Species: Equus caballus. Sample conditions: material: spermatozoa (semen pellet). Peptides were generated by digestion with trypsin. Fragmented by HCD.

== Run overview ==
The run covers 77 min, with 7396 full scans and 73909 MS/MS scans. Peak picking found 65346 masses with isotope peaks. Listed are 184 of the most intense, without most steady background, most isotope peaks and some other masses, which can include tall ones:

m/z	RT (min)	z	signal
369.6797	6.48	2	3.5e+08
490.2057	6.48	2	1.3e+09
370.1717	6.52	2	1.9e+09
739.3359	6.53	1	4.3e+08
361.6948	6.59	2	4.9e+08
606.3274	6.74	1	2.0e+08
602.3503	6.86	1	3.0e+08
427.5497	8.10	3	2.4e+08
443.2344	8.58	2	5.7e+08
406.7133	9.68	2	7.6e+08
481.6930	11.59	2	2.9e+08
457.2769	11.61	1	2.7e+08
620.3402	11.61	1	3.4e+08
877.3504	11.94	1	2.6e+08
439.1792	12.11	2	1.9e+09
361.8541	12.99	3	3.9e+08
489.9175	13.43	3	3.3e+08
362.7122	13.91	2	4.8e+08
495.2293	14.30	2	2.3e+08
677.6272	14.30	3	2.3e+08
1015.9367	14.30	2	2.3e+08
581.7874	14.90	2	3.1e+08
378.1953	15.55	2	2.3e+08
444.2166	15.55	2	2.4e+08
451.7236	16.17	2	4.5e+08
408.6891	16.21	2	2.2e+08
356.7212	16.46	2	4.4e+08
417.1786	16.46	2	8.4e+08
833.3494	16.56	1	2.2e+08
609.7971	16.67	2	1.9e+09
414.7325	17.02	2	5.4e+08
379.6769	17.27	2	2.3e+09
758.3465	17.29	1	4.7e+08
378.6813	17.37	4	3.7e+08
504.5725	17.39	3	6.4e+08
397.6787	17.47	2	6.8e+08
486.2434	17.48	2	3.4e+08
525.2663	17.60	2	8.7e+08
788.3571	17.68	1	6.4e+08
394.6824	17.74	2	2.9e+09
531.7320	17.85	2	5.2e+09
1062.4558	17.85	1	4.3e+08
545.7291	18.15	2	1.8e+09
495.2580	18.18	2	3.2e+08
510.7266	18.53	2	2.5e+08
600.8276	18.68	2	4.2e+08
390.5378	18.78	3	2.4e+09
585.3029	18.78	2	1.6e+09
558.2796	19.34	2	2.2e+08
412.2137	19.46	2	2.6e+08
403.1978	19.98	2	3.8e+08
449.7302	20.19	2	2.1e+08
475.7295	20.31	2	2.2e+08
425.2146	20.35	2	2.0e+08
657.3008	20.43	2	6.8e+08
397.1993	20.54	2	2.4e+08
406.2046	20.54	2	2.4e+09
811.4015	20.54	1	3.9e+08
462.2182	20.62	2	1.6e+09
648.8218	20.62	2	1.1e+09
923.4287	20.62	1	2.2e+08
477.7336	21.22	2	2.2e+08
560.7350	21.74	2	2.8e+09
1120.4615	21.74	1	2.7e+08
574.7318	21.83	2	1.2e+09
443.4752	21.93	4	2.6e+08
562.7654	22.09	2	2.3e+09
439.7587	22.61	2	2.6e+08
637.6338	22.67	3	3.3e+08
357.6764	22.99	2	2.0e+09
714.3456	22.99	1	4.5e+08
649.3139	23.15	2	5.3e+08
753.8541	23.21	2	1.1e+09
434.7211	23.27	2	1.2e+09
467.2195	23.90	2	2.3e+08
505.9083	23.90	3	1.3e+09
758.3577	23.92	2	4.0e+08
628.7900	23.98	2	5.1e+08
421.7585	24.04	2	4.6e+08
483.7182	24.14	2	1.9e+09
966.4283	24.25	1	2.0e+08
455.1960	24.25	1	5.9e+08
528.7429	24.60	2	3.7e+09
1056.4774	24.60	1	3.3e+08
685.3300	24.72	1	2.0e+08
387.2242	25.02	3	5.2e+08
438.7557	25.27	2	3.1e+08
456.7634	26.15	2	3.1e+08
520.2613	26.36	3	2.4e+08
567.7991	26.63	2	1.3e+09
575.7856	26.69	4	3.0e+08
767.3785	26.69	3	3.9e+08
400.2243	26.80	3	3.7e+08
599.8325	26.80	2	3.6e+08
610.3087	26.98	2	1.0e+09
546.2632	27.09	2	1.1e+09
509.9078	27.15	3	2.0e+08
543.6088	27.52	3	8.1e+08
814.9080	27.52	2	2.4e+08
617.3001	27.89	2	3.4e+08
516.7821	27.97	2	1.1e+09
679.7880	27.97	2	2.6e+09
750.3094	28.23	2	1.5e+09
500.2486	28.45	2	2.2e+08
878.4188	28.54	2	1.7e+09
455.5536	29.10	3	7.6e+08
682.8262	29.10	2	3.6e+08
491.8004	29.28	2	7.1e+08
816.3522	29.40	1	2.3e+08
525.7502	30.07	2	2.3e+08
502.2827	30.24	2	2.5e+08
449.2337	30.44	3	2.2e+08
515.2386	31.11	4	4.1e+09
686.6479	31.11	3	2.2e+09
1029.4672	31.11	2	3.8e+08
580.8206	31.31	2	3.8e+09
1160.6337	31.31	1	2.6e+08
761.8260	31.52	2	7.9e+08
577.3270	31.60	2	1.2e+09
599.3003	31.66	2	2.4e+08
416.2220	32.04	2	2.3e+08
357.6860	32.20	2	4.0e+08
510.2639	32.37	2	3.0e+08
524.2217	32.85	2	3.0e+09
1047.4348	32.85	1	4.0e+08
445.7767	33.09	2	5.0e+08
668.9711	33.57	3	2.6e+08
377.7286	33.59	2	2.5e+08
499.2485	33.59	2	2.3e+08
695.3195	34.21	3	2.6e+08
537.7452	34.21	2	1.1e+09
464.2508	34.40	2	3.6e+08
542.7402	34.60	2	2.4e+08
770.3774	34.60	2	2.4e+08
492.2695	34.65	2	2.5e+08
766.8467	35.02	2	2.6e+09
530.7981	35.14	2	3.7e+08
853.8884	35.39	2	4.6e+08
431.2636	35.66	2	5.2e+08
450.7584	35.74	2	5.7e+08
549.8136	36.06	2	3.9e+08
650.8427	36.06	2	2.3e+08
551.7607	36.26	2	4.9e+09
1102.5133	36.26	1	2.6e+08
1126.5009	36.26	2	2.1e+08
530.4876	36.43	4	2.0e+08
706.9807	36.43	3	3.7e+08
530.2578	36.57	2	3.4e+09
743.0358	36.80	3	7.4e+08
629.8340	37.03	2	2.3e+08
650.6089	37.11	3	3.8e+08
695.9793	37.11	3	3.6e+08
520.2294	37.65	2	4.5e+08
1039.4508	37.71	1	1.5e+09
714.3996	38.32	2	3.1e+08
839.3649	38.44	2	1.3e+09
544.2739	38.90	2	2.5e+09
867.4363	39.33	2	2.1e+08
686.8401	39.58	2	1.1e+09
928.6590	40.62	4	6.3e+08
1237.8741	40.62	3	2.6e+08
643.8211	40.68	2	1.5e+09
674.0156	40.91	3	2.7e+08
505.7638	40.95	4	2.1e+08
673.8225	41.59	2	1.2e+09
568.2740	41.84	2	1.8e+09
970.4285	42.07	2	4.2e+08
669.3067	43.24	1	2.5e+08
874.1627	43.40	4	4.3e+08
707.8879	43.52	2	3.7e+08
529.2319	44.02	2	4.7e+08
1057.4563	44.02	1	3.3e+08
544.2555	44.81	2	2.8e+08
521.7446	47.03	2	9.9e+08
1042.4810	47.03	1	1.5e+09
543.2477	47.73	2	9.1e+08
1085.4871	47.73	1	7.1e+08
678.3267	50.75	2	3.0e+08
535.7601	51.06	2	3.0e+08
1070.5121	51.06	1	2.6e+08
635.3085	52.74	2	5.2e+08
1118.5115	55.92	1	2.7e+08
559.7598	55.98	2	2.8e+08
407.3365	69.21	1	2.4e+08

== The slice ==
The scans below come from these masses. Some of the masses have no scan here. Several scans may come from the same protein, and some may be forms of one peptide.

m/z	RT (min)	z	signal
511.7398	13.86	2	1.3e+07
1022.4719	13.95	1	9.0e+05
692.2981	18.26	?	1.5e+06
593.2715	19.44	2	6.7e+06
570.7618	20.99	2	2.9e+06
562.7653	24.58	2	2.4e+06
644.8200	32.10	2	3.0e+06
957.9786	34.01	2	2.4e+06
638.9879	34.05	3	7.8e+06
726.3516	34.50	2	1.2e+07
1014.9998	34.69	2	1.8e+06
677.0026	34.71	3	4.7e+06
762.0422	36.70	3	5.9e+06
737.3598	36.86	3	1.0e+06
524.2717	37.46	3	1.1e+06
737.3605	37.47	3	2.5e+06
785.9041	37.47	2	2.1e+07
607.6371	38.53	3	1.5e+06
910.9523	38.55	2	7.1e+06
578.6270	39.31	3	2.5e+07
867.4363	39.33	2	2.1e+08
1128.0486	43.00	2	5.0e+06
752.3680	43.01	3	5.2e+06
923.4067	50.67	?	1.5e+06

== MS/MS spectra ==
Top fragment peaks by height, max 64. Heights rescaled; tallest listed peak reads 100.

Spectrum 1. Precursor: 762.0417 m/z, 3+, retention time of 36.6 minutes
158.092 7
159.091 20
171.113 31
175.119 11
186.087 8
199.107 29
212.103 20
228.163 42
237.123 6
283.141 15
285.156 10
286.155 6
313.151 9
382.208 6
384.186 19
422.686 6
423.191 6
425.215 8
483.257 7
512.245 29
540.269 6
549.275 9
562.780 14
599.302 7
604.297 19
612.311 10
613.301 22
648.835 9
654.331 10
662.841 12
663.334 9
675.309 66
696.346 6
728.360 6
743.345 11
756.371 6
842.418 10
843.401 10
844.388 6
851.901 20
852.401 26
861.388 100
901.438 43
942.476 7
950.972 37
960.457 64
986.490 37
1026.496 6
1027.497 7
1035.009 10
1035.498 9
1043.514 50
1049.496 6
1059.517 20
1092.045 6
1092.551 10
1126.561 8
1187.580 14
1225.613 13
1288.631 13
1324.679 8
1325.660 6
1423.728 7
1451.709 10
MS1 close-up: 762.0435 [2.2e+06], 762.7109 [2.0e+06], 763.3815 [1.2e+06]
Likeliest peptide: TPNAVVGH[Carbamidomethyl]YTQVVWYSSYR
Match confidence: 70%
Lower-ranked matches: another sequence or form 30%
Protein: Cysteine-rich secretory protein 3 (CRISP3, O19010), if the peptide is right
Fragment matches: 861.39 [y_6], 675.31 [y_5], 960.46 [y_7], 1043.51 [y_17 2+], 901.44 [y_14 2+], 986.49 [y_16 2+], 950.97 [y_15 2+], 171.11 [a_2], 512.25 [y_4], 199.11 [b_2], 852.40 [y_13 2+ iso1], 613.30 [b_11 2+], 851.90 [y_13 2+], 1059.52 [y_8], 159.09 [imm W], 212.10 [internal PN], 604.30 [b_11-H2O 2+], 384.19 [b_4], 283.14 [internal PNA], 1187.58 [y_9], 1288.63 [y_10], 662.84 [b_12 2+], 175.12 [y_1], 285.16 [a_3], 1035.01 [y_17-NH3 2+], 1092.55 [y_18 2+ iso1], 654.33 [b_12-NH3 2+], 1451.71 [y_11], 313.15 [b_3], 549.28 [b_10 2+], 186.09 [internal NA], 425.22 [y_3], 1324.68 [b_12], 158.09 [y_1-NH3], 1423.73 [b_13], 483.26 [b_5], 1092.05 [y_18 2+], 728.36 [y_18 3+], 756.37 [prec-NH3 3+], 286.16 [internal VW], 382.21 [internal PNAV], 540.27 [b_10-H2O 2+], 422.69 [y_6-NH3 2+]

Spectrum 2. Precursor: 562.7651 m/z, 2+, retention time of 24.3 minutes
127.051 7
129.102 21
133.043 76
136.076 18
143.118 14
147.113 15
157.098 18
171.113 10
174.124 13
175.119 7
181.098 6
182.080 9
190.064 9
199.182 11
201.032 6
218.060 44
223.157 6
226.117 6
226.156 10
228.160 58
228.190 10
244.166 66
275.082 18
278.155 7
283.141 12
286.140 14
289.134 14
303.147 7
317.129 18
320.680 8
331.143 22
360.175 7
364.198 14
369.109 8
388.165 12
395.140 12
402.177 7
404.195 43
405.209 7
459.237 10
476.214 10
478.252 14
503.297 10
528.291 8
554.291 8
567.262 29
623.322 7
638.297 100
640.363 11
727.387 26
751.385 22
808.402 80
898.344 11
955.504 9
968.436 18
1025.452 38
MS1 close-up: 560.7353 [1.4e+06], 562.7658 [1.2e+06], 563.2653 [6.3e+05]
Likeliest peptide: VGC[Carbamidomethyl]GIAYC[Carbamidomethyl]PK
Match confidence: 99%
Protein: Cysteine-rich secretory protein 3 (CRISP3, O19010)
Fragment matches: 638.30 [y_5], 808.40 [y_7], 133.04 [imm C(cam)], 244.17 [y_2], 218.06 [internal GC[Carbamidomethyl]], 404.20 [y_3], 1025.45 [y_9], 567.26 [y_4], 751.39 [y_6], 331.14 [internal C[Carbamidomethyl]GI], 129.10 [a_2], 136.08 [imm Y], 968.44 [y_8], 317.13 [b_3], 275.08 [internal GC[Carbamidomethyl]G], 157.10 [b_2], 147.11 [y_1], 289.13 [a_3], 143.12 [internal GI-CO], 388.17 [internal GC[Carbamidomethyl]GI], 395.14 [internal AYC[Carbamidomethyl]], 226.16 [y_2-H2O], 476.21 [y_8-NH3 2+], 171.11 [internal GI], 190.06 [internal GC[Carbamidomethyl]-CO]

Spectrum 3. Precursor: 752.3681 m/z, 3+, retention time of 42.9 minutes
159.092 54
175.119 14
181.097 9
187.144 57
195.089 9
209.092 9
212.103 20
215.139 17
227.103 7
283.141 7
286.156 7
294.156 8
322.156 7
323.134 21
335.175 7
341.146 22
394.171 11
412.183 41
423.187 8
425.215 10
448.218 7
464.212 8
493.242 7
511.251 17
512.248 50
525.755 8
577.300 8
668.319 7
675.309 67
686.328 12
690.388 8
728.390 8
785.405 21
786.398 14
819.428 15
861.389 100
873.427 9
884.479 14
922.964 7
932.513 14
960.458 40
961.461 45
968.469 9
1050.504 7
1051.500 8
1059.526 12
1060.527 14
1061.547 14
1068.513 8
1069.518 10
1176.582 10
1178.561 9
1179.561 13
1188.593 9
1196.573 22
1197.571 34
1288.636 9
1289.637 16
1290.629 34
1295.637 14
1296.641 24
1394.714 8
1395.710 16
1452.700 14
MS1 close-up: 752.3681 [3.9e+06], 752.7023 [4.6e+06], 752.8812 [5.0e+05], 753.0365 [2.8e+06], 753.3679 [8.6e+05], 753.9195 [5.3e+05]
Likeliest peptide: [Formyl]-TPNAVVGHYTQVVWYSSYR
Match confidence: 65%
Lower-ranked matches: T[Formyl]PNAVVGHYTQVVWYSSYR 20%; another sequence or form 15%
The doubt is over which residue is modified.
Protein: Cysteine-rich secretory protein 3 (CRISP3, O19010)
Fragment matches for the leading candidate: 861.39 [y_6], 675.31 [y_5], 159.09 [imm W], 512.25 [y_4], 961.46 [y_7 iso1], 412.18 [b_4], 960.46 [y_7], 1196.57 [b_11], 341.15 [b_3], 323.13 [b_3-H2O], 212.10 [internal PN], 511.25 [b_5], 1060.53 [y_8 iso1], 1295.64 [b_12], 175.12 [y_1], 786.40 [b_8-H2O], 1179.56 [b_11-H2O iso1], 1059.53 [y_8], 394.17 [b_4-H2O], 425.22 [y_3], 1069.52 [b_10 iso1], 1288.64 [y_10], 1178.56 [b_11-H2O], 195.09 [internal GH], 209.09 [b_2-H2O], 294.16 [internal VGH], 1068.51 [b_10], 1394.71 [b_13], 525.76 [b_10-H2O 2+], 1051.50 [b_10-H2O iso1], 227.10 [b_2], 1050.50 [b_10-H2O], 493.24 [b_5-H2O], 283.14 [internal PNA], 286.16 [internal VW]

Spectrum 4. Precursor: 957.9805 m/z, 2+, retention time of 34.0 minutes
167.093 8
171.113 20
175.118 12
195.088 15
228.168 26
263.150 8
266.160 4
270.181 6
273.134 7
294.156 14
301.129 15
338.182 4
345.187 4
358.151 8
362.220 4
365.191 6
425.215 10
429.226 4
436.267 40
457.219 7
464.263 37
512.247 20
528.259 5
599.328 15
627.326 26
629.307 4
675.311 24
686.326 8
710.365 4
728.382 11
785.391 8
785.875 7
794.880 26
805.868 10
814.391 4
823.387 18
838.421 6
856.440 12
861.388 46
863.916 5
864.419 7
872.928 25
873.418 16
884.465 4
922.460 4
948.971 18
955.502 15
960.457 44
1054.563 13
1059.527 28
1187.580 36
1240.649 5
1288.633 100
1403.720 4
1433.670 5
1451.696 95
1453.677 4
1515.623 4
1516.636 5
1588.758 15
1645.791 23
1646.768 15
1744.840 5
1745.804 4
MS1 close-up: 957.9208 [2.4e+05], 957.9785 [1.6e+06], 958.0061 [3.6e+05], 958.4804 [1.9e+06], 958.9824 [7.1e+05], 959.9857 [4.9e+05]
Likeliest peptide: AVVGHYTQVVWYSSYR
Match confidence: 99%
Protein: Cysteine-rich secretory protein 3 (CRISP3, O19010)
Fragment matches: 1288.63 [y_10], 1451.70 [y_11], 861.39 [y_6], 960.46 [y_7], 436.27 [a_5], 464.26 [b_5], 1187.58 [y_9], 1059.53 [y_8], 627.33 [b_6], 794.88 [y_12 2+], 872.93 [y_14 2+], 675.31 [y_5], 1645.79 [y_13], 512.25 [y_4], 171.11 [b_2], 948.97 [prec-H2O 2+], 823.39 [y_13 2+], 1588.76 [y_12], 599.33 [a_6], 195.09 [internal GH], 301.13 [internal HY], 955.50 [b_9], 294.16 [internal VGH], 1054.56 [b_10], 856.44 [b_8], 175.12 [y_1], 425.22 [y_3], 167.09 [internal GH-CO], 358.15 [internal GHY], 864.42 [y_14-NH3 2+], 457.22 [internal VGHY], 273.13 [internal HY-CO], 785.88 [y_12-H2O 2+], 838.42 [b_8-H2O], 270.18 [b_3], 863.92 [y_14-H2O 2+], 1744.84 [y_14], 1240.65 [b_11], 814.39 [y_13-H2O 2+], 710.37 [b_7-H2O], 1403.72 [b_12], 922.46 [y_15 2+], 338.18 [y_2]

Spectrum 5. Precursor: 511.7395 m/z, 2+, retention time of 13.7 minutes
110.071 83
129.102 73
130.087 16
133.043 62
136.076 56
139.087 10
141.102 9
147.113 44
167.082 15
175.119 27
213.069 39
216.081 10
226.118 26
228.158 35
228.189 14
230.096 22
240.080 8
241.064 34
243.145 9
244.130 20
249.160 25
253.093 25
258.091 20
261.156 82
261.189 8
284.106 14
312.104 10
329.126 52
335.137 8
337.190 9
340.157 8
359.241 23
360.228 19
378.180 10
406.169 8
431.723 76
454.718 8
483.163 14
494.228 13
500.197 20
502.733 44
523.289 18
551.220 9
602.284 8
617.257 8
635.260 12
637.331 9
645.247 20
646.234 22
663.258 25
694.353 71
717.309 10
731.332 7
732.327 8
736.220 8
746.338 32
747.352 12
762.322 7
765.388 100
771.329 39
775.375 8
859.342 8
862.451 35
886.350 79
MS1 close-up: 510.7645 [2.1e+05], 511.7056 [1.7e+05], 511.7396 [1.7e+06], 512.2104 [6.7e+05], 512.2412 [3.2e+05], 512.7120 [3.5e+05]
Likeliest peptide: C[Carbamidomethyl]PAGNYVNK
Match confidence: 99%
Protein: Cysteine-rich secretory protein 3 (CRISP3, O19010)
Fragment matches: 765.39 [y_7], 261.16 [y_2], 431.72 [y_8 2+], 129.10 [y_1-H2O], 694.35 [y_6], 133.04 [a_1], 136.08 [imm Y], 329.13 [b_3], 502.73 [prec-H2O 2+], 147.11 [y_1], 862.45 [y_8], 226.12 [internal PAG], 663.26 [b_6], 230.10 [a_2], 646.23 [b_6-NH3], 645.25 [b_6-H2O], 258.09 [b_2], 500.20 [b_5], 244.13 [y_2-NH3], 360.23 [y_3], 523.29 [y_4], 130.09 [y_1-NH3], 483.16 [b_5-NH3], 635.26 [a_6], 637.33 [y_5], 243.15 [y_2-H2O], 859.34 [b_8-NH3], 335.14 [internal GNY], 240.08 [b_2-H2O], 762.32 [b_7]

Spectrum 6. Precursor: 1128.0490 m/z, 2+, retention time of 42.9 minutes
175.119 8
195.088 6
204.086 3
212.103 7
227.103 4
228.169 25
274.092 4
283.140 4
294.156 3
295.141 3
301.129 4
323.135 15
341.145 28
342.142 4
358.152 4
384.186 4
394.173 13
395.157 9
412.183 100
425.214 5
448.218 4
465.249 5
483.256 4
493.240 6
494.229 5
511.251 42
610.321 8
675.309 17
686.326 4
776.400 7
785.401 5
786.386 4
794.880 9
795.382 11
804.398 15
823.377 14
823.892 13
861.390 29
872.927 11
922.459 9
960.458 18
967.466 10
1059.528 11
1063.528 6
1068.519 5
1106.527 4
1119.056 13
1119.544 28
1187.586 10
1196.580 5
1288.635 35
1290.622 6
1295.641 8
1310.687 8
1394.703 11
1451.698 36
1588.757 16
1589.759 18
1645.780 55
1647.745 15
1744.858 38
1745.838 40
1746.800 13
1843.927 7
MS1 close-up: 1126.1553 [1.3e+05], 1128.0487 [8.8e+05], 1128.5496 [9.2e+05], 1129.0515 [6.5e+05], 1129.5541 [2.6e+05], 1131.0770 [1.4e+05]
Likeliest peptide: [Formyl]-TPNAVVGHYTQVVWYSSYR
Match confidence: 45%
Lower-ranked matches: T[Formyl]PNAVVGHYTQVVWYSSYR 45%
The doubt is over which residue is modified.
Protein: Cysteine-rich secretory protein 3 (CRISP3, O19010)
Fragment matches for the leading candidate: 412.18 [b_4], 1645.78 [y_13], 511.25 [b_5], 1744.86 [y_14], 1451.70 [y_11], 1288.64 [y_10], 861.39 [y_6], 341.15 [b_3], 1119.54 [prec-NH3 2+], 960.46 [y_7], 1589.76 [y_12 iso1], 675.31 [y_5], 1588.76 [y_12], 804.40 [b_8], 323.14 [b_3-H2O], 394.17 [b_4-H2O], 1394.70 [b_13], 872.93 [y_14 2+], 1059.53 [y_8], 795.38 [y_12 2+ iso1], 1187.59 [y_9], 967.47 [b_9], 395.16 [b_4-NH3], 794.88 [y_12 2+], 922.46 [y_15 2+], 1295.64 [b_12], 175.12 [y_1], 610.32 [b_6], 1843.93 [y_15], 212.10 [internal PN], 195.09 [internal GH], 1063.53 [y_18 2+], 493.24 [b_5-H2O], 1196.58 [b_11], 1068.52 [b_10], 425.21 [y_3], 494.23 [b_5-NH3], 283.14 [internal PNA], 384.19 [a_4], 786.39 [b_8-H2O], 301.13 [internal HY], 358.15 [internal GHY], 483.26 [a_5], 227.10 [b_2], 294.16 [internal VGH]

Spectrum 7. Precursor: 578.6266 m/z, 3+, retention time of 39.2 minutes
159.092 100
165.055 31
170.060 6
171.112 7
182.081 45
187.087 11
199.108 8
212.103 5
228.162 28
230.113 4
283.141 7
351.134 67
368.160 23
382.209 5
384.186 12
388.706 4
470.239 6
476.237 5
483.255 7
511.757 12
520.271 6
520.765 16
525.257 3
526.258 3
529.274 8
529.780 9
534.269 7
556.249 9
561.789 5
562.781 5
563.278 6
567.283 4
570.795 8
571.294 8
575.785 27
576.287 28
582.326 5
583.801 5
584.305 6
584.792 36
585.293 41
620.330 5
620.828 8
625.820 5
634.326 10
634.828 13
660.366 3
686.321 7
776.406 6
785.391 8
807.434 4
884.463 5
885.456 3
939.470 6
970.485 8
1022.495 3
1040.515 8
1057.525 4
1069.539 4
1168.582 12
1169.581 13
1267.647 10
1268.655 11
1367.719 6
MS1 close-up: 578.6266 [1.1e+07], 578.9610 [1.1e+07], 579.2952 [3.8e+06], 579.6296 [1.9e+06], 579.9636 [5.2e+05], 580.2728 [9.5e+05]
Likeliest peptide: TPNAVVGHYTQVVWY
Match confidence: 99%
Protein: Cysteine-rich secretory protein 3 (CRISP3, O19010)
Fragment matches: 159.09 [imm W], 182.08 [y_1], 585.29 [b_11 2+ iso1], 584.79 [b_11 2+], 576.29 [b_11-H2O 2+ iso1], 575.79 [b_11-H2O 2+], 368.16 [y_2], 520.77 [b_10 2+], 634.83 [b_12 2+ iso1], 1169.58 [b_11 iso1], 384.19 [b_4], 1168.58 [b_11], 511.76 [b_10-H2O 2+], 1268.66 [b_12 iso1], 1267.65 [b_12], 634.33 [b_12 2+], 199.11 [b_2], 1040.52 [b_10], 483.26 [b_5], 283.14 [internal PNA], 171.11 [a_2], 939.47 [b_9], 470.24 [b_9 2+], 776.41 [b_8], 212.10 [internal PN], 582.33 [b_6], 382.21 [internal PNAV], 625.82 [b_12-NH3 2+], 388.71 [b_8 2+], 230.11 [internal TQ], 1022.50 [b_10-H2O]

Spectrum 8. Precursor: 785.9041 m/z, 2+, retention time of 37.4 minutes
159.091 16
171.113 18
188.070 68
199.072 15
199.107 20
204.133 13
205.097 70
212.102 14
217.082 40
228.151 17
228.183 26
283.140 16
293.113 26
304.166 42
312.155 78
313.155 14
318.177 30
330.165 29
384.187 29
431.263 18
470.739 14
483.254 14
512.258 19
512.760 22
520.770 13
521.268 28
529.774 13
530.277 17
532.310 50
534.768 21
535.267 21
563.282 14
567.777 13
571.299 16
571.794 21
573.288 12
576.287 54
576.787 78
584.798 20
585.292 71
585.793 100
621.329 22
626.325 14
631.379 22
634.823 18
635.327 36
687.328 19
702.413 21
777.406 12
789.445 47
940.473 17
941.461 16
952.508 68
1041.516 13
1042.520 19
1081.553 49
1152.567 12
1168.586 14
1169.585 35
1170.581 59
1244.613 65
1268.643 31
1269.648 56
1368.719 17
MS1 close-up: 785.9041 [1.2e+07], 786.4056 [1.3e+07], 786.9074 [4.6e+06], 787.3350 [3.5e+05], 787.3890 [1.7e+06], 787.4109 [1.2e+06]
Against scan 7, this peptide measures about 163.06 Da lighter. Shared peaks include that scan's b_2, b_4, b_5, b_10 2+, b_11 and b_11 2+. Moved by the same mass: that scan's y_2 to 205.10 (y_1 here).
Likeliest peptide: TPNAVVGHYTQVVW
Match confidence: 99%
Protein: Cysteine-rich secretory protein 3 (CRISP3, O19010)
Fragment matches: 585.79 [y_10-NH3 2+], 576.79 [b_11-NH3 2+ iso1], 205.10 [y_1], 1170.58 [y_10-NH3], 576.29 [b_11-NH3 2+], 304.17 [y_2], 384.19 [b_4], 621.33 [b_7-H2O], 512.76 [b_10-NH3 2+ iso1], 199.11 [b_2], 584.80 [b_11 2+], 512.26 [b_10-NH3 2+], 171.11 [a_2], 283.14 [internal PNA], 159.09 [imm W], 483.25 [b_5], 1168.59 [b_11], 313.16 [b_3], 520.77 [b_10 2+], 777.41 [prec-NH3 2+]

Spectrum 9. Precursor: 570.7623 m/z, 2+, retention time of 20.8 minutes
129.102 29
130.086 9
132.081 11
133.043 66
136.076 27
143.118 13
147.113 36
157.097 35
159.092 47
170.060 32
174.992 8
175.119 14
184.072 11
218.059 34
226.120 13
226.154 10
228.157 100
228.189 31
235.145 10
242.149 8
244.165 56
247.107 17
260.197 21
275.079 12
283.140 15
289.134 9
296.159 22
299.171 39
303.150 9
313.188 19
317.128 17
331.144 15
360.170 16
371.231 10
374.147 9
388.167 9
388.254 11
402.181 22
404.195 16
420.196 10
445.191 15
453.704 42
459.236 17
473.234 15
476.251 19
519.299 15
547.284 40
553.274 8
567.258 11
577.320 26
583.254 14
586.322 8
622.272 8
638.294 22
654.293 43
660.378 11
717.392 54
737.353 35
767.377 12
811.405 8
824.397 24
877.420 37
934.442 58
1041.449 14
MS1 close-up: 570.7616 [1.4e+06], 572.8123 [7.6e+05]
Likeliest peptide: not identified

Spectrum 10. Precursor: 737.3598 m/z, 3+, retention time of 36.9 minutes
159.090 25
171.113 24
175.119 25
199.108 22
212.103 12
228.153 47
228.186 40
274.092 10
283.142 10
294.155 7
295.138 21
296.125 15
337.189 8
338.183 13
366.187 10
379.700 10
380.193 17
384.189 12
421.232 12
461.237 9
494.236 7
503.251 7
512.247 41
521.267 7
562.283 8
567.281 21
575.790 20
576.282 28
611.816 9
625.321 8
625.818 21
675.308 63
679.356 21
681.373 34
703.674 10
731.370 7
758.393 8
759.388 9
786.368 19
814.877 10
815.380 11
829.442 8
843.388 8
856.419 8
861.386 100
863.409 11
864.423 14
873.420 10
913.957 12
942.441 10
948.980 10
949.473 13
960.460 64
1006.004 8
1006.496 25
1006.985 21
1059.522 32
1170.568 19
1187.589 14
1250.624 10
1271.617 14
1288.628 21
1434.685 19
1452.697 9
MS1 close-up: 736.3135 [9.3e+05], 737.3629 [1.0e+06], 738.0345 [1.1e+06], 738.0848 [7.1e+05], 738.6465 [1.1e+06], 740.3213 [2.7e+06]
Likeliest peptide: unidentified

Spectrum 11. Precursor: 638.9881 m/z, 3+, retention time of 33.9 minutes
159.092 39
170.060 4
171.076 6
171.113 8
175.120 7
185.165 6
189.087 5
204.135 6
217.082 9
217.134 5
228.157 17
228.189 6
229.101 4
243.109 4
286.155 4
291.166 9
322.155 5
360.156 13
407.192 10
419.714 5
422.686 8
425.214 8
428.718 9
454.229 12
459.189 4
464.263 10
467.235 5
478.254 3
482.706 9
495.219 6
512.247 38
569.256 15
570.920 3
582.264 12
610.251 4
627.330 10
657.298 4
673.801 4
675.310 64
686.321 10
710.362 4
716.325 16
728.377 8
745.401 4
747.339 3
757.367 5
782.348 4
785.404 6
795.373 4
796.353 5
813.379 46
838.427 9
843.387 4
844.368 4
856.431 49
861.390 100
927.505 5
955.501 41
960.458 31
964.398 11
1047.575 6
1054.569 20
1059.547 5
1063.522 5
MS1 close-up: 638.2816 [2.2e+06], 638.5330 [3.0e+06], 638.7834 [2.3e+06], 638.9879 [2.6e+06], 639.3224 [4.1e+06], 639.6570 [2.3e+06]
The same neutral mass as scan 4, at another charge and at about the same time. Shared peaks include scan 4's b_9, b_10, y_1, y_3, y_4, y_5, y_6 and y_7.
Likeliest peptide: AVVGHYTQVVWYSSYR
Match confidence: 99%
Protein: Cysteine-rich secretory protein 3 (CRISP3, O19010)
Fragment matches: 861.39 [y_6], 675.31 [y_5], 856.43 [b_8], 955.50 [b_9], 159.09 [imm W], 512.25 [y_4], 960.46 [y_7], 1054.57 [b_10], 464.26 [b_5], 627.33 [b_6], 838.43 [b_8-H2O], 428.72 [b_8 2+], 422.69 [y_6-NH3 2+], 425.21 [y_3], 171.11 [b_2], 728.38 [b_7], 175.12 [y_1], 495.22 [y_4-NH3], 419.71 [b_8-H2O 2+], 927.51 [a_9], 710.36 [b_7-H2O], 286.16 [internal VW], 844.37 [y_6-NH3], 843.39 [y_6-H2O], 657.30 [y_5-H2O], 478.25 [b_9 2+]

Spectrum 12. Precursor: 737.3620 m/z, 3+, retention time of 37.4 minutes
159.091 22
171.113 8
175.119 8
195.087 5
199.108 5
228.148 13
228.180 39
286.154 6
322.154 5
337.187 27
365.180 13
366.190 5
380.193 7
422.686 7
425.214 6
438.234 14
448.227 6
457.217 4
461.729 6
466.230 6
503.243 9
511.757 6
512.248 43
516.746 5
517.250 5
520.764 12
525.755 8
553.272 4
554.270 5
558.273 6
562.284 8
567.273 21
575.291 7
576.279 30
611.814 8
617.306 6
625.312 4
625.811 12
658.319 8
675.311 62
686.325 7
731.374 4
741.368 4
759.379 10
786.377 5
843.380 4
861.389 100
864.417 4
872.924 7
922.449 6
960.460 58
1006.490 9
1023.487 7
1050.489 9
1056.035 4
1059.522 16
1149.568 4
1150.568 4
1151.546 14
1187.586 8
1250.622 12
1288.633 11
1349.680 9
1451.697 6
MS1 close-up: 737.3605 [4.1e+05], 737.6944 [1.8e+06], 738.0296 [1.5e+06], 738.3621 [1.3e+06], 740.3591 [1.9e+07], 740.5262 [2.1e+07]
Compared with scan 4, this peptide measures about 295.12 Da heavier. The peaks in common include that scan's y_5, y_6, y_7, y_8, y_9, y_10, y_11 and y_14 2+. Moved by the same mass: that scan's b_2 to 466.23 (b_5 here), b_5 to 759.38 (b_8 here), b_6 to 922.45 (b_9 here), b_8 to 1151.55 (b_11 here), b_9 to 1250.62 (b_12 here).
Likeliest peptide: TPN[Ammonia-loss]AVVGHYTQVVWYSSYR
Match confidence: 70%
Lower-ranked matches: another sequence or form 30%
Protein: Cysteine-rich secretory protein 3 (CRISP3, O19010), if the peptide is right
Fragment matches: 861.39 [y_6], 675.31 [y_5], 960.46 [y_7], 512.25 [y_4], 576.28 [b_11 2+], 159.09 [imm W], 567.27 [b_11-H2O 2+], 1059.52 [y_8], 438.23 [a_5], 1151.55 [b_11], 365.18 [internal PN[Ammonia-loss]AV], 625.81 [b_12 2+], 1250.62 [b_12], 1288.63 [y_10], 759.38 [b_8], 503.24 [b_10-H2O 2+], 1006.49 [y_17 2+], 1349.68 [b_13], 175.12 [y_1], 171.11 [a_2], 1187.59 [y_9], 422.69 [y_6-NH3 2+], 380.19 [b_8 2+], 1023.49 [b_10], 872.92 [y_14 2+], 286.15 [internal VW], 466.23 [b_5], 425.21 [y_3], 617.31 [b_12-NH3 2+], 922.45 [b_9], 461.73 [b_9 2+], 1451.70 [y_11], 199.11 [b_2], 195.09 [internal GH], 786.38 [y_12-NH3 2+], 843.38 [y_6-H2O], 864.42 [y_14-NH3 2+], 741.37 [b_8-H2O], 457.22 [internal VGHY]

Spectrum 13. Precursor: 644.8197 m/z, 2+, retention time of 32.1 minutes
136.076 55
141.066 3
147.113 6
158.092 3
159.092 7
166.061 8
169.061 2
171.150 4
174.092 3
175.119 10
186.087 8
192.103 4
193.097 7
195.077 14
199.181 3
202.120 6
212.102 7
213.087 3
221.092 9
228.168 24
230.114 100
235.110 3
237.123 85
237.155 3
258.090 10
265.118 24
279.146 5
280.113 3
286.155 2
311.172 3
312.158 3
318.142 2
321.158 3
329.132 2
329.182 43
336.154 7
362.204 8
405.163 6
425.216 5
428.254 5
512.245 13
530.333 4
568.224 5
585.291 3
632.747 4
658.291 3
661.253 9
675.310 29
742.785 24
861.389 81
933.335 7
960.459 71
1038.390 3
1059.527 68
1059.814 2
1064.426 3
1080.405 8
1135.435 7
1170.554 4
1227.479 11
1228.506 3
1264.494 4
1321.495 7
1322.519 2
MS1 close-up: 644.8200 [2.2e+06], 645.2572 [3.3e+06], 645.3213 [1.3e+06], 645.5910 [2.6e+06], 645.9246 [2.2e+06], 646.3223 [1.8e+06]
Against scan 11, the neutral mass is about 626.32 Da lighter. Recurring here: that scan's y_1, y_3, y_4, y_5, y_6 and y_7. Moved by the same mass: scan 11's b_8 to 230.11 (b_2 here), b_9 to 329.18 (b_3 here), b_10 to 428.25 (b_4 here).
Likeliest peptide: TQVVWYSSYR
Match confidence: 99%
Protein: Cysteine-rich secretory protein 3 (CRISP3, O19010)
Fragment matches: 230.11 [b_2], 861.39 [y_6], 960.46 [y_7], 1059.53 [y_8], 136.08 [imm Y], 329.18 [b_3], 675.31 [y_5], 512.25 [y_4], 175.12 [y_1], 212.10 [b_2-H2O], 159.09 [imm W], 202.12 [a_2], 428.25 [b_4], 425.22 [y_3], 1170.55 [y_9-NH3], 312.16 [b_3-NH3], 158.09 [y_1-NH3], 321.16 [y_2-NH3], 311.17 [b_3-H2O], 585.29 [y_9-H2O 2+], 213.09 [b_2-NH3], 286.16 [internal VW]

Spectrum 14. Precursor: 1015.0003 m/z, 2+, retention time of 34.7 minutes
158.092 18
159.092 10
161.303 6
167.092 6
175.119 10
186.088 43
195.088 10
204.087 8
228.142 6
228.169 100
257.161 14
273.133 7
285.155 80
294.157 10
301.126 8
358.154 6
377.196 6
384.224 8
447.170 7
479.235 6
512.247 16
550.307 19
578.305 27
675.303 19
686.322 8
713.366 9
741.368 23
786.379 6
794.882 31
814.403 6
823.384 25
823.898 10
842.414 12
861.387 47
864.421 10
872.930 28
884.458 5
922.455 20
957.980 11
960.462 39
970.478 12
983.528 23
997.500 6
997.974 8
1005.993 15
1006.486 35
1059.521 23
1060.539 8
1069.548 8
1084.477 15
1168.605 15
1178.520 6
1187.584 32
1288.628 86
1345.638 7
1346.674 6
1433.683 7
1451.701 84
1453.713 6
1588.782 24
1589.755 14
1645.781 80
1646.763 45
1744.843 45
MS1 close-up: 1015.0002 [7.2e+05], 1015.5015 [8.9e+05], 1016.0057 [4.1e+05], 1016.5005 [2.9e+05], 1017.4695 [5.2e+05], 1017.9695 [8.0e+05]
Relative to scan 4, the neutral mass is about 114.04 Da heavier. Shared peaks include that scan's y_11, y_12, y_12 2+, y_13, y_13 2+, y_14, y_14 2+ and y_15 2+. Shifted by that mass: scan 4's b_2 to 285.16 (b_3 here), b_3 to 384.22 (b_4 here), b_5 to 578.31 (b_6 here), b_6 to 741.37 (b_7 here), b_8 to 970.48 (b_9 here).
Likeliest peptide: NAVVGHYTQVVWYSSYR
Match confidence: 99%
Protein: Cysteine-rich secretory protein 3 (CRISP3, O19010)
Fragment matches: 1288.63 [y_10], 1451.70 [y_11], 285.16 [b_3], 1645.78 [y_13], 861.39 [y_6], 1744.84 [y_14], 186.09 [b_2], 960.46 [y_7], 1006.49 [prec-NH3 2+], 1187.58 [y_9], 794.88 [y_12 2+], 872.93 [y_14 2+], 578.31 [b_6], 823.38 [y_13 2+], 1588.78 [y_12], 1059.52 [y_8], 741.37 [b_7], 922.46 [y_15 2+], 550.31 [a_6], 675.30 [y_5], 158.09 [a_2], 512.25 [y_4], 1168.61 [b_11], 1005.99 [prec-H2O 2+], 257.16 [a_3], 842.41 [b_8], 970.48 [b_9], 957.98 [y_16 2+], 195.09 [internal GH], 294.16 [internal VGH], 175.12 [y_1], 864.42 [y_14-NH3 2+], 159.09 [imm W], 1069.55 [b_10], 384.22 [b_4], 1433.68 [y_11-H2O], 167.09 [internal GH-CO], 786.38 [y_12-NH3 2+]

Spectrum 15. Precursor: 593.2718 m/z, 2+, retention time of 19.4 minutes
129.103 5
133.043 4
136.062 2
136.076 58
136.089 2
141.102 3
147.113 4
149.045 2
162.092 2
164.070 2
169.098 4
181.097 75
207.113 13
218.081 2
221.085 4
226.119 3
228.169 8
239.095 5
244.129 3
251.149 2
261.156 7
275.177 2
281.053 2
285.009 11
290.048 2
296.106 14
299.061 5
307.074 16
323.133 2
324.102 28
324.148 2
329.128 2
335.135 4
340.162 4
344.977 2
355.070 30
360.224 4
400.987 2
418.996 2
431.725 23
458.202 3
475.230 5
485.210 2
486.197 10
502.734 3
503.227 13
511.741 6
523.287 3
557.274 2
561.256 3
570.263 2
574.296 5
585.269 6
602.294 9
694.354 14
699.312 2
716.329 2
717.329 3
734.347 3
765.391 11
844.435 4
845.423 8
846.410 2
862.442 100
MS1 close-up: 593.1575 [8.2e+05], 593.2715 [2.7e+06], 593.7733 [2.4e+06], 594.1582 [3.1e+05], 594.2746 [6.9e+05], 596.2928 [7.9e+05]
Against scan 5, the neutral mass is about 163.06 Da heavier. Shared peaks include that scan's y_1, y_2, y_3, y_4, y_6, y_7, y_8 and y_8 2+.
Likeliest peptide: YC[Carbamidomethyl]PAGNYVNK
Match confidence: 99%
Protein: Cysteine-rich secretory protein 3 (CRISP3, O19010)
Fragment matches: 862.44 [y_8], 136.08 [imm Y], 324.10 [b_2], 431.73 [y_8 2+], 296.11 [a_2], 694.35 [y_6], 503.23 [y_9-NH3 2+], 765.39 [y_7], 602.29 [internal PAGNYV], 845.42 [y_8-NH3], 261.16 [y_2], 511.74 [y_9 2+], 129.10 [y_1-H2O], 147.11 [y_1], 360.22 [y_3], 340.16 [internal PAGN], 133.04 [imm C(cam)], 335.14 [internal GNY], 169.10 [internal PA], 523.29 [y_4], 226.12 [internal PAG], 141.10 [internal PA-CO], 244.13 [y_2-NH3], 329.13 [internal C[Carbamidomethyl]PA]

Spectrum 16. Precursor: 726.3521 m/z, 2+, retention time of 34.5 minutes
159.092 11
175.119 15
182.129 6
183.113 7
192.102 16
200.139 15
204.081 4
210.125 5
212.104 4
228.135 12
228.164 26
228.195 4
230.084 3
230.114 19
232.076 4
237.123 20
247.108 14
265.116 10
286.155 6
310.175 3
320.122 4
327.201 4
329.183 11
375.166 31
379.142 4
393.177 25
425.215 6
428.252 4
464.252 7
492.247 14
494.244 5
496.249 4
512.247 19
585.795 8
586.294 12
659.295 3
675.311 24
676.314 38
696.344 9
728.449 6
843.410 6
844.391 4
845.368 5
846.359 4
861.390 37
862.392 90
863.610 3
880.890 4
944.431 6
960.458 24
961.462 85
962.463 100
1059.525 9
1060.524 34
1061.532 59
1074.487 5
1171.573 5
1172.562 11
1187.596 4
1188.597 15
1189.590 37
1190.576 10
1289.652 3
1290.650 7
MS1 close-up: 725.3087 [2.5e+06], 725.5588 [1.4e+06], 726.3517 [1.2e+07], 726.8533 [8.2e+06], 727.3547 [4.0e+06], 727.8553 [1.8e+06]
Relative to scan 13, the neutral mass is about 163.06 Da heavier. Recurring here: that scan's y_1, y_3, y_4, y_5, y_6, y_7 and y_8. Moved by the same mass: that scan's b_2 to 393.18 (b_3 here), b_3 to 492.25 (b_4 here).
Likeliest peptide: YTQVVWYSSYR
Match confidence: 99%
Protein: Cysteine-rich secretory protein 3 (CRISP3, O19010)
Fragment matches: 861.39 [y_6], 375.17 [b_3-H2O], 393.18 [b_3], 960.46 [y_7], 675.31 [y_5], 237.12 [a_2], 512.25 [y_4], 175.12 [y_1], 247.11 [b_2-H2O], 492.25 [b_4], 329.18 [internal TQV], 159.09 [imm W], 265.12 [b_2], 1059.53 [y_8], 464.25 [a_4], 425.22 [y_3], 327.20 [internal QVV], 428.25 [internal TQVV], 1187.60 [y_9]

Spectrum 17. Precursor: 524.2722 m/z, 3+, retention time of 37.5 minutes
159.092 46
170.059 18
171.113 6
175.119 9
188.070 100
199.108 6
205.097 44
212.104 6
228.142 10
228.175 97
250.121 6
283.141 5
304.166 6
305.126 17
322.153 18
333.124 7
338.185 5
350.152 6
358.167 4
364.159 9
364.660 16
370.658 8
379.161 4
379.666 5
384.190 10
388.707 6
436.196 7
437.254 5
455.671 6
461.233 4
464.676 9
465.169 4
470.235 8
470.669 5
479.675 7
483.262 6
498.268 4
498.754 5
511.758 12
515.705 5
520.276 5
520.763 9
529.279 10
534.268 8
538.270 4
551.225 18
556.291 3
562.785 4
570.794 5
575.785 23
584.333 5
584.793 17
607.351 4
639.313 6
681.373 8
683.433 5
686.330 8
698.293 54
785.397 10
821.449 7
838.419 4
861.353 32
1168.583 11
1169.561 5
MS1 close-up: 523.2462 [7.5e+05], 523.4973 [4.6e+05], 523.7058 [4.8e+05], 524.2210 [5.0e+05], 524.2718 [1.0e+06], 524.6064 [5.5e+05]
The same neutral mass as scan 8, at another charge and at about the same time. Recurring here: scan 8's b_2, b_4, b_5, b_10 2+, b_11, b_11 2+, y_1 and y_2.
Likeliest peptide: TPNAVVGHYTQVVW
Match confidence: 99%
Protein: Cysteine-rich secretory protein 3 (CRISP3, O19010)
Fragment matches: 159.09 [imm W], 205.10 [y_1], 575.79 [b_11-H2O 2+], 584.79 [b_11 2+], 511.76 [b_10-H2O 2+], 1168.58 [b_11], 384.19 [b_4], 520.76 [b_10 2+], 470.24 [b_9 2+], 199.11 [b_2], 171.11 [a_2], 483.26 [b_5], 304.17 [y_2], 388.71 [b_8 2+], 283.14 [internal PNA], 461.23 [b_9-H2O 2+]

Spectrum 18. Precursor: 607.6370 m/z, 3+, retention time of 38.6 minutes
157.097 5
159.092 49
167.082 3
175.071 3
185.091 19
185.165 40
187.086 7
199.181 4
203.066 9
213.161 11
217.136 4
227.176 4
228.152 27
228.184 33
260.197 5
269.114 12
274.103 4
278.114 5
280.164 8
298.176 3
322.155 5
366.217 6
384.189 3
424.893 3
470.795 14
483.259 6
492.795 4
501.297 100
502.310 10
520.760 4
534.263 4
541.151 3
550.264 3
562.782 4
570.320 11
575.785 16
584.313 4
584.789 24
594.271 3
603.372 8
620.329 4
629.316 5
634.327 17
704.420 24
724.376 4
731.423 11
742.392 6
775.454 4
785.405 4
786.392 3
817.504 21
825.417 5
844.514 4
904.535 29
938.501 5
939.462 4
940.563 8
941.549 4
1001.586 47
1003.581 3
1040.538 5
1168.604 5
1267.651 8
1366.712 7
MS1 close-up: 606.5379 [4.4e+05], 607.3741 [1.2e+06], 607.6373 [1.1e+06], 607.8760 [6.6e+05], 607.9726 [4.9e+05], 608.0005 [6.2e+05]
Relative to scan 7, the neutral mass is about 87.03 Da heavier. Recurring here: scan 7's b_4, b_5, b_9, b_10 2+, b_11 2+, b_12 and b_12 2+. Shifted by that mass: scan 7's y_1 to 269.11 (y_2 here).
Likeliest peptide: TPNAVVGHYTQVVWYS
Match confidence: 99%
Protein: Cysteine-rich secretory protein 3 (CRISP3, O19010)
Fragment matches: 159.09 [imm W], 584.79 [b_11 2+], 634.33 [b_12 2+], 575.79 [b_11-H2O 2+], 269.11 [y_2], 1267.65 [b_12], 1366.71 [b_13], 483.26 [b_5], 939.46 [b_9], 520.76 [b_10 2+], 384.19 [b_4]

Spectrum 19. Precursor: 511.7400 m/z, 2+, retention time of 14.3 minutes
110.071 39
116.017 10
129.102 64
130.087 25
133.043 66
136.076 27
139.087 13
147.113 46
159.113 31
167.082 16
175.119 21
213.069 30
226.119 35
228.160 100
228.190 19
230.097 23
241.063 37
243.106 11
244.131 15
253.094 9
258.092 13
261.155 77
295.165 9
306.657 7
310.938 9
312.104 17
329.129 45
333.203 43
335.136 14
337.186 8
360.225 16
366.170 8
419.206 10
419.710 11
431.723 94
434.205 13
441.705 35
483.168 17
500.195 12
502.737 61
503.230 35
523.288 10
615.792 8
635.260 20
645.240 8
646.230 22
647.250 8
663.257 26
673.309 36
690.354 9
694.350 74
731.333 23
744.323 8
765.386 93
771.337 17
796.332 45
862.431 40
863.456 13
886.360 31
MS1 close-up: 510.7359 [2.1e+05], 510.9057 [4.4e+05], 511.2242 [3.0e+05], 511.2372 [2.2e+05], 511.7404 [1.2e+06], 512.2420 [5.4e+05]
Same precursor as scan 5. Shared peaks include scan 5's y_1, y_2, y_3, y_4, y_6, y_7, y_8 and y_8 2+.
Likeliest peptide: C[Carbamidomethyl]PAGNYVNK
Match confidence: 99%
Protein: Cysteine-rich secretory protein 3 (CRISP3, O19010)
Fragment matches: 431.72 [y_8 2+], 765.39 [y_7], 261.16 [y_2], 694.35 [y_6], 133.04 [a_1], 129.10 [y_1-H2O], 502.74 [prec-H2O 2+], 147.11 [y_1], 329.13 [b_3], 862.43 [y_8], 503.23 [prec-NH3 2+], 226.12 [internal PAG], 136.08 [imm Y], 663.26 [b_6], 130.09 [y_1-NH3], 230.10 [a_2], 646.23 [b_6-NH3], 635.26 [a_6], 483.17 [b_5-NH3], 360.23 [y_3], 244.13 [y_2-NH3], 335.14 [internal GNY], 258.09 [b_2], 434.21 [internal GNYV], 500.20 [b_5], 523.29 [y_4], 744.32 [b_7-H2O], 645.24 [b_6-H2O]

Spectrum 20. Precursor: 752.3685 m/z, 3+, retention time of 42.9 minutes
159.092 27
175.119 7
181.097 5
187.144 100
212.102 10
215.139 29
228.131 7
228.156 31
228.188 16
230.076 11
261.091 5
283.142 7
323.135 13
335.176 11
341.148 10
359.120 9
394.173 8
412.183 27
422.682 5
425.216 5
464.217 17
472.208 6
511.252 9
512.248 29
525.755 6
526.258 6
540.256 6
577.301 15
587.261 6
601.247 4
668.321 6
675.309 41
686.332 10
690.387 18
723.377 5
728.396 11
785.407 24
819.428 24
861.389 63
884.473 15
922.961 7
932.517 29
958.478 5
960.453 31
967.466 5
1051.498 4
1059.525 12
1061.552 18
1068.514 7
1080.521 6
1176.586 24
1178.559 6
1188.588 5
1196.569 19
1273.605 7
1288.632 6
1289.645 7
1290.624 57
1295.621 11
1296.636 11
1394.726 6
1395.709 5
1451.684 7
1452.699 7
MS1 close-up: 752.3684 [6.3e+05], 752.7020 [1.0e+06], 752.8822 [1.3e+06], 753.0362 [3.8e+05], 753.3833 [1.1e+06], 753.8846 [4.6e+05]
Against scan 14, this peptide measures about 226.10 Da heavier. Recurring here: that scan's y_1, y_4, y_5, y_6, y_7, y_8, y_10 and y_11. Shifted by that mass: that scan's b_2 to 412.18 (b_4 here), b_3 to 511.25 (b_5 here), b_7 to 967.47 (b_9 here), b_8 to 1068.51 (b_10 here), b_9 to 1196.57 (b_11 here).
Likeliest peptide: [Formyl]-TPNAVVGHYTQVVWYSSYR
Match confidence: 65%
Lower-ranked matches: T[Formyl]PNAVVGHYTQVVWYSSYR 15%; another sequence or form 20%
The doubt is over which residue is modified.
Protein: Cysteine-rich secretory protein 3 (CRISP3, O19010), if the peptide is right
Fragment matches for the leading candidate: 861.39 [y_6], 675.31 [y_5], 960.45 [y_7], 512.25 [y_4], 159.09 [imm W], 412.18 [b_4], 1196.57 [b_11], 323.14 [b_3-H2O], 1059.53 [y_8], 1295.62 [b_12], 341.15 [b_3], 511.25 [b_5], 394.17 [b_4-H2O], 283.14 [internal PNA], 1289.65 [y_10 iso1], 1452.70 [y_11 iso1], 1451.68 [y_11], 175.12 [y_1], 1068.51 [b_10], 1288.63 [y_10], 1178.56 [b_11-H2O], 526.26 [b_10-H2O 2+ iso1], 525.76 [b_10-H2O 2+], 1394.73 [b_13], 422.68 [y_6-NH3 2+], 425.22 [y_3], 967.47 [b_9], 1051.50 [b_10-NH3]

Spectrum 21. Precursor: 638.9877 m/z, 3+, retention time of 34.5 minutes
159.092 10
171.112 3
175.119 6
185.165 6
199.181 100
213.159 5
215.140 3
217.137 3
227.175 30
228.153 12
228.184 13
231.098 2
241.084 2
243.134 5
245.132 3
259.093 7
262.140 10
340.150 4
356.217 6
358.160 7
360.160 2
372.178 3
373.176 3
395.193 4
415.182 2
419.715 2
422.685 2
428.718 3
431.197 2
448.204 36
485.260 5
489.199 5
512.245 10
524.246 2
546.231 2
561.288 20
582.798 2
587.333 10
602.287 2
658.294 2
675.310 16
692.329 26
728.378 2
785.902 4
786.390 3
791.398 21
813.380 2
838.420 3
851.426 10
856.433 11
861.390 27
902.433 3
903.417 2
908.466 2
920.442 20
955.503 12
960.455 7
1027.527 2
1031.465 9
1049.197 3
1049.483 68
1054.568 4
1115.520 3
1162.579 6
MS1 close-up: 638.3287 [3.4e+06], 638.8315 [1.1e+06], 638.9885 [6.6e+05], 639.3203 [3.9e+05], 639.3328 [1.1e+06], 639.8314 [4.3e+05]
The same precursor as scan 11. Shared peaks include that scan's b_8 2+, b_9, b_10, y_1, y_4, y_5, y_6 and y_7.
Likeliest peptide: AVVGHYTQVVWYSSYR
Match confidence: 99%
Protein: Cysteine-rich secretory protein 3 (CRISP3, O19010)
Fragment matches: 861.39 [y_6], 675.31 [y_5], 955.50 [b_9], 856.43 [b_8], 159.09 [imm W], 512.25 [y_4], 960.46 [y_7], 175.12 [y_1], 1054.57 [b_10], 428.72 [b_8 2+], 171.11 [b_2], 838.42 [b_8-H2O], 728.38 [b_7], 419.72 [b_8-H2O 2+], 422.69 [y_6-NH3 2+], 658.29 [y_5-NH3], 431.20 [y_6 2+]

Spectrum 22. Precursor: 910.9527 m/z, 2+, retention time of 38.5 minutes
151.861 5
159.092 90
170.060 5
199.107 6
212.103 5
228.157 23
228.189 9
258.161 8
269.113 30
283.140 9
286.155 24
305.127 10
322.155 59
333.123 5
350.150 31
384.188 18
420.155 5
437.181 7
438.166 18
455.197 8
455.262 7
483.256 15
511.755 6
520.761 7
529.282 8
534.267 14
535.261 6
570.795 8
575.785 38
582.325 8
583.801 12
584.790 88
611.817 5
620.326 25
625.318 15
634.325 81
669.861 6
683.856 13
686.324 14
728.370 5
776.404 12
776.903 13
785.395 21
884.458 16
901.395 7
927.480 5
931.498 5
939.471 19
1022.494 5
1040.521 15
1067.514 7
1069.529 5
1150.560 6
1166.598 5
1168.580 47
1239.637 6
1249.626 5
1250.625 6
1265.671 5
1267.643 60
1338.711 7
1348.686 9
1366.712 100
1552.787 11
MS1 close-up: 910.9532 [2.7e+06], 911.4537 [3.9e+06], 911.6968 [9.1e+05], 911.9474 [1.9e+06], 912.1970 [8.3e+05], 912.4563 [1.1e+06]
Same neutral mass as scan 18, in a different charge state and at about the same time. Shared peaks include that scan's b_5, b_9, b_10 2+, b_11 2+, b_12, b_12 2+, b_13 and y_2.
Likeliest peptide: TPNAVVGHYTQVVWYS
Match confidence: 99%
Protein: Cysteine-rich secretory protein 3 (CRISP3, O19010)
Fragment matches: 1366.71 [b_13], 159.09 [imm W], 584.79 [b_11 2+], 634.33 [b_12 2+], 1267.64 [b_12], 322.16 [internal WY-CO], 1168.58 [b_11], 575.79 [b_11-H2O 2+], 350.15 [internal WY], 269.11 [y_2], 286.16 [internal VW], 939.47 [b_9], 384.19 [b_4], 625.32 [b_12-H2O 2+], 483.26 [b_5], 1040.52 [b_10], 776.90 [b_14 2+], 683.86 [b_13 2+], 776.40 [b_8], 1552.79 [b_14], 283.14 [internal PNA], 258.16 [internal VW-CO], 455.20 [y_3], 582.33 [b_6], 1338.71 [a_13], 455.26 [a_5], 520.76 [b_10 2+], 437.18 [y_3-H2O], 511.76 [b_10-H2O 2+], 1150.56 [b_11-H2O], 199.11 [b_2], 1250.63 [b_12-NH3], 212.10 [internal PN], 1249.63 [b_12-H2O]

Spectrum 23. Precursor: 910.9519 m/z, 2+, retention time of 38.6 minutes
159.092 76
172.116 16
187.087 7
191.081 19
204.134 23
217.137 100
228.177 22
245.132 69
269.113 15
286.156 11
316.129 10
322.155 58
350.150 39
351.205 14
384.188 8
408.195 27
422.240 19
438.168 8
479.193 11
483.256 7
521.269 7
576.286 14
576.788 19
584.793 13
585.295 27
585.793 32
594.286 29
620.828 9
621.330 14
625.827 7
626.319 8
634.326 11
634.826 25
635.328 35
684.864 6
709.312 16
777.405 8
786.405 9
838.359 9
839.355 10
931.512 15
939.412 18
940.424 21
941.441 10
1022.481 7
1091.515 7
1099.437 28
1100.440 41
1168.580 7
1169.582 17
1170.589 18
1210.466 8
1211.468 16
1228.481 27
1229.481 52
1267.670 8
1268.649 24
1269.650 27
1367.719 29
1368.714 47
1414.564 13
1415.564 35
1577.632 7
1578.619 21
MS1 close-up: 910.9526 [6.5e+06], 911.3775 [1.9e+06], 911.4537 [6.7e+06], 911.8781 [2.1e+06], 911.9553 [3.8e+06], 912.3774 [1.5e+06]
The same neutral mass as scan 18, at another charge and at about the same time. Shared peaks include that scan's b_4, b_5, b_11 2+, b_12 2+ and y_2.
Likeliest peptide: TPNAVVGHYTQVVWYS
Match confidence: 55%
Lower-ranked matches: another sequence or form 45%
Protein: Cysteine-rich secretory protein 3 (CRISP3, O19010), if the peptide is right
Fragment matches: 159.09 [imm W], 269.11 [y_2], 621.33 [b_7-H2O], 584.79 [b_11 2+], 634.33 [b_12 2+], 384.19 [b_4], 483.26 [b_5], 1168.58 [b_11]

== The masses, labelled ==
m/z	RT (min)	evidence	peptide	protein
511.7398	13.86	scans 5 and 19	C[Carbamidomethyl]PAGNYVNK	CRISP3
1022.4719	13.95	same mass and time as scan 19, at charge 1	C[Carbamidomethyl]PAGNYVNK	CRISP3
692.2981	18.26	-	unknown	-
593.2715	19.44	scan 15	YC[Carbamidomethyl]PAGNYVNK	CRISP3
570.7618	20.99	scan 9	unknown	-
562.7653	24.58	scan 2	VGC[Carbamidomethyl]GIAYC[Carbamidomethyl]PK	CRISP3
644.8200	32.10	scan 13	TQVVWYSSYR	CRISP3
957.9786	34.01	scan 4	AVVGHYTQVVWYSSYR	CRISP3
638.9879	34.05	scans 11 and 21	AVVGHYTQVVWYSSYR	CRISP3
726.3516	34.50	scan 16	YTQVVWYSSYR	CRISP3
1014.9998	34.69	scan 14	NAVVGHYTQVVWYSSYR	CRISP3
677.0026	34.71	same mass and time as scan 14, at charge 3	NAVVGHYTQVVWYSSYR	CRISP3
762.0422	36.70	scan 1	TPNAVVGH[Carbamidomethyl]YTQVVWYSSYR (uncertain)	CRISP3, if the peptide is right
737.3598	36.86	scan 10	unknown	-
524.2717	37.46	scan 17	TPNAVVGHYTQVVW	CRISP3
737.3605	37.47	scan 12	TPN[Ammonia-loss]AVVGHYTQVVWYSSYR (uncertain)	CRISP3, if the peptide is right
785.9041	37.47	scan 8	TPNAVVGHYTQVVW	CRISP3
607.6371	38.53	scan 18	TPNAVVGHYTQVVWYS	CRISP3
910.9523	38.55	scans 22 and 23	TPNAVVGHYTQVVWYS	CRISP3
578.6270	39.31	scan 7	TPNAVVGHYTQVVWY	CRISP3
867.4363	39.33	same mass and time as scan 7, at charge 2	TPNAVVGHYTQVVWY	CRISP3
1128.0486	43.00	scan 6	[Formyl]-TPNAVVGHYTQVVWYSSYR (site uncertain)	CRISP3
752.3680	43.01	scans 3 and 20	[Formyl]-TPNAVVGHYTQVVWYSSYR (site uncertain)	CRISP3
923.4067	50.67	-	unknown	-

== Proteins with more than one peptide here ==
- Scans 2, 3, 4, 5, 6, 7, 8, 11, 13, 14, 15, 16, 17, 18, 19, 21 and 22: 11 peptides of Cysteine-rich secretory protein 3 (CRISP3, O19010). These scans cover residues 131-159 and 171-180 of its 245 residues. Scans 1, 12, 20 and 23 may belong here too.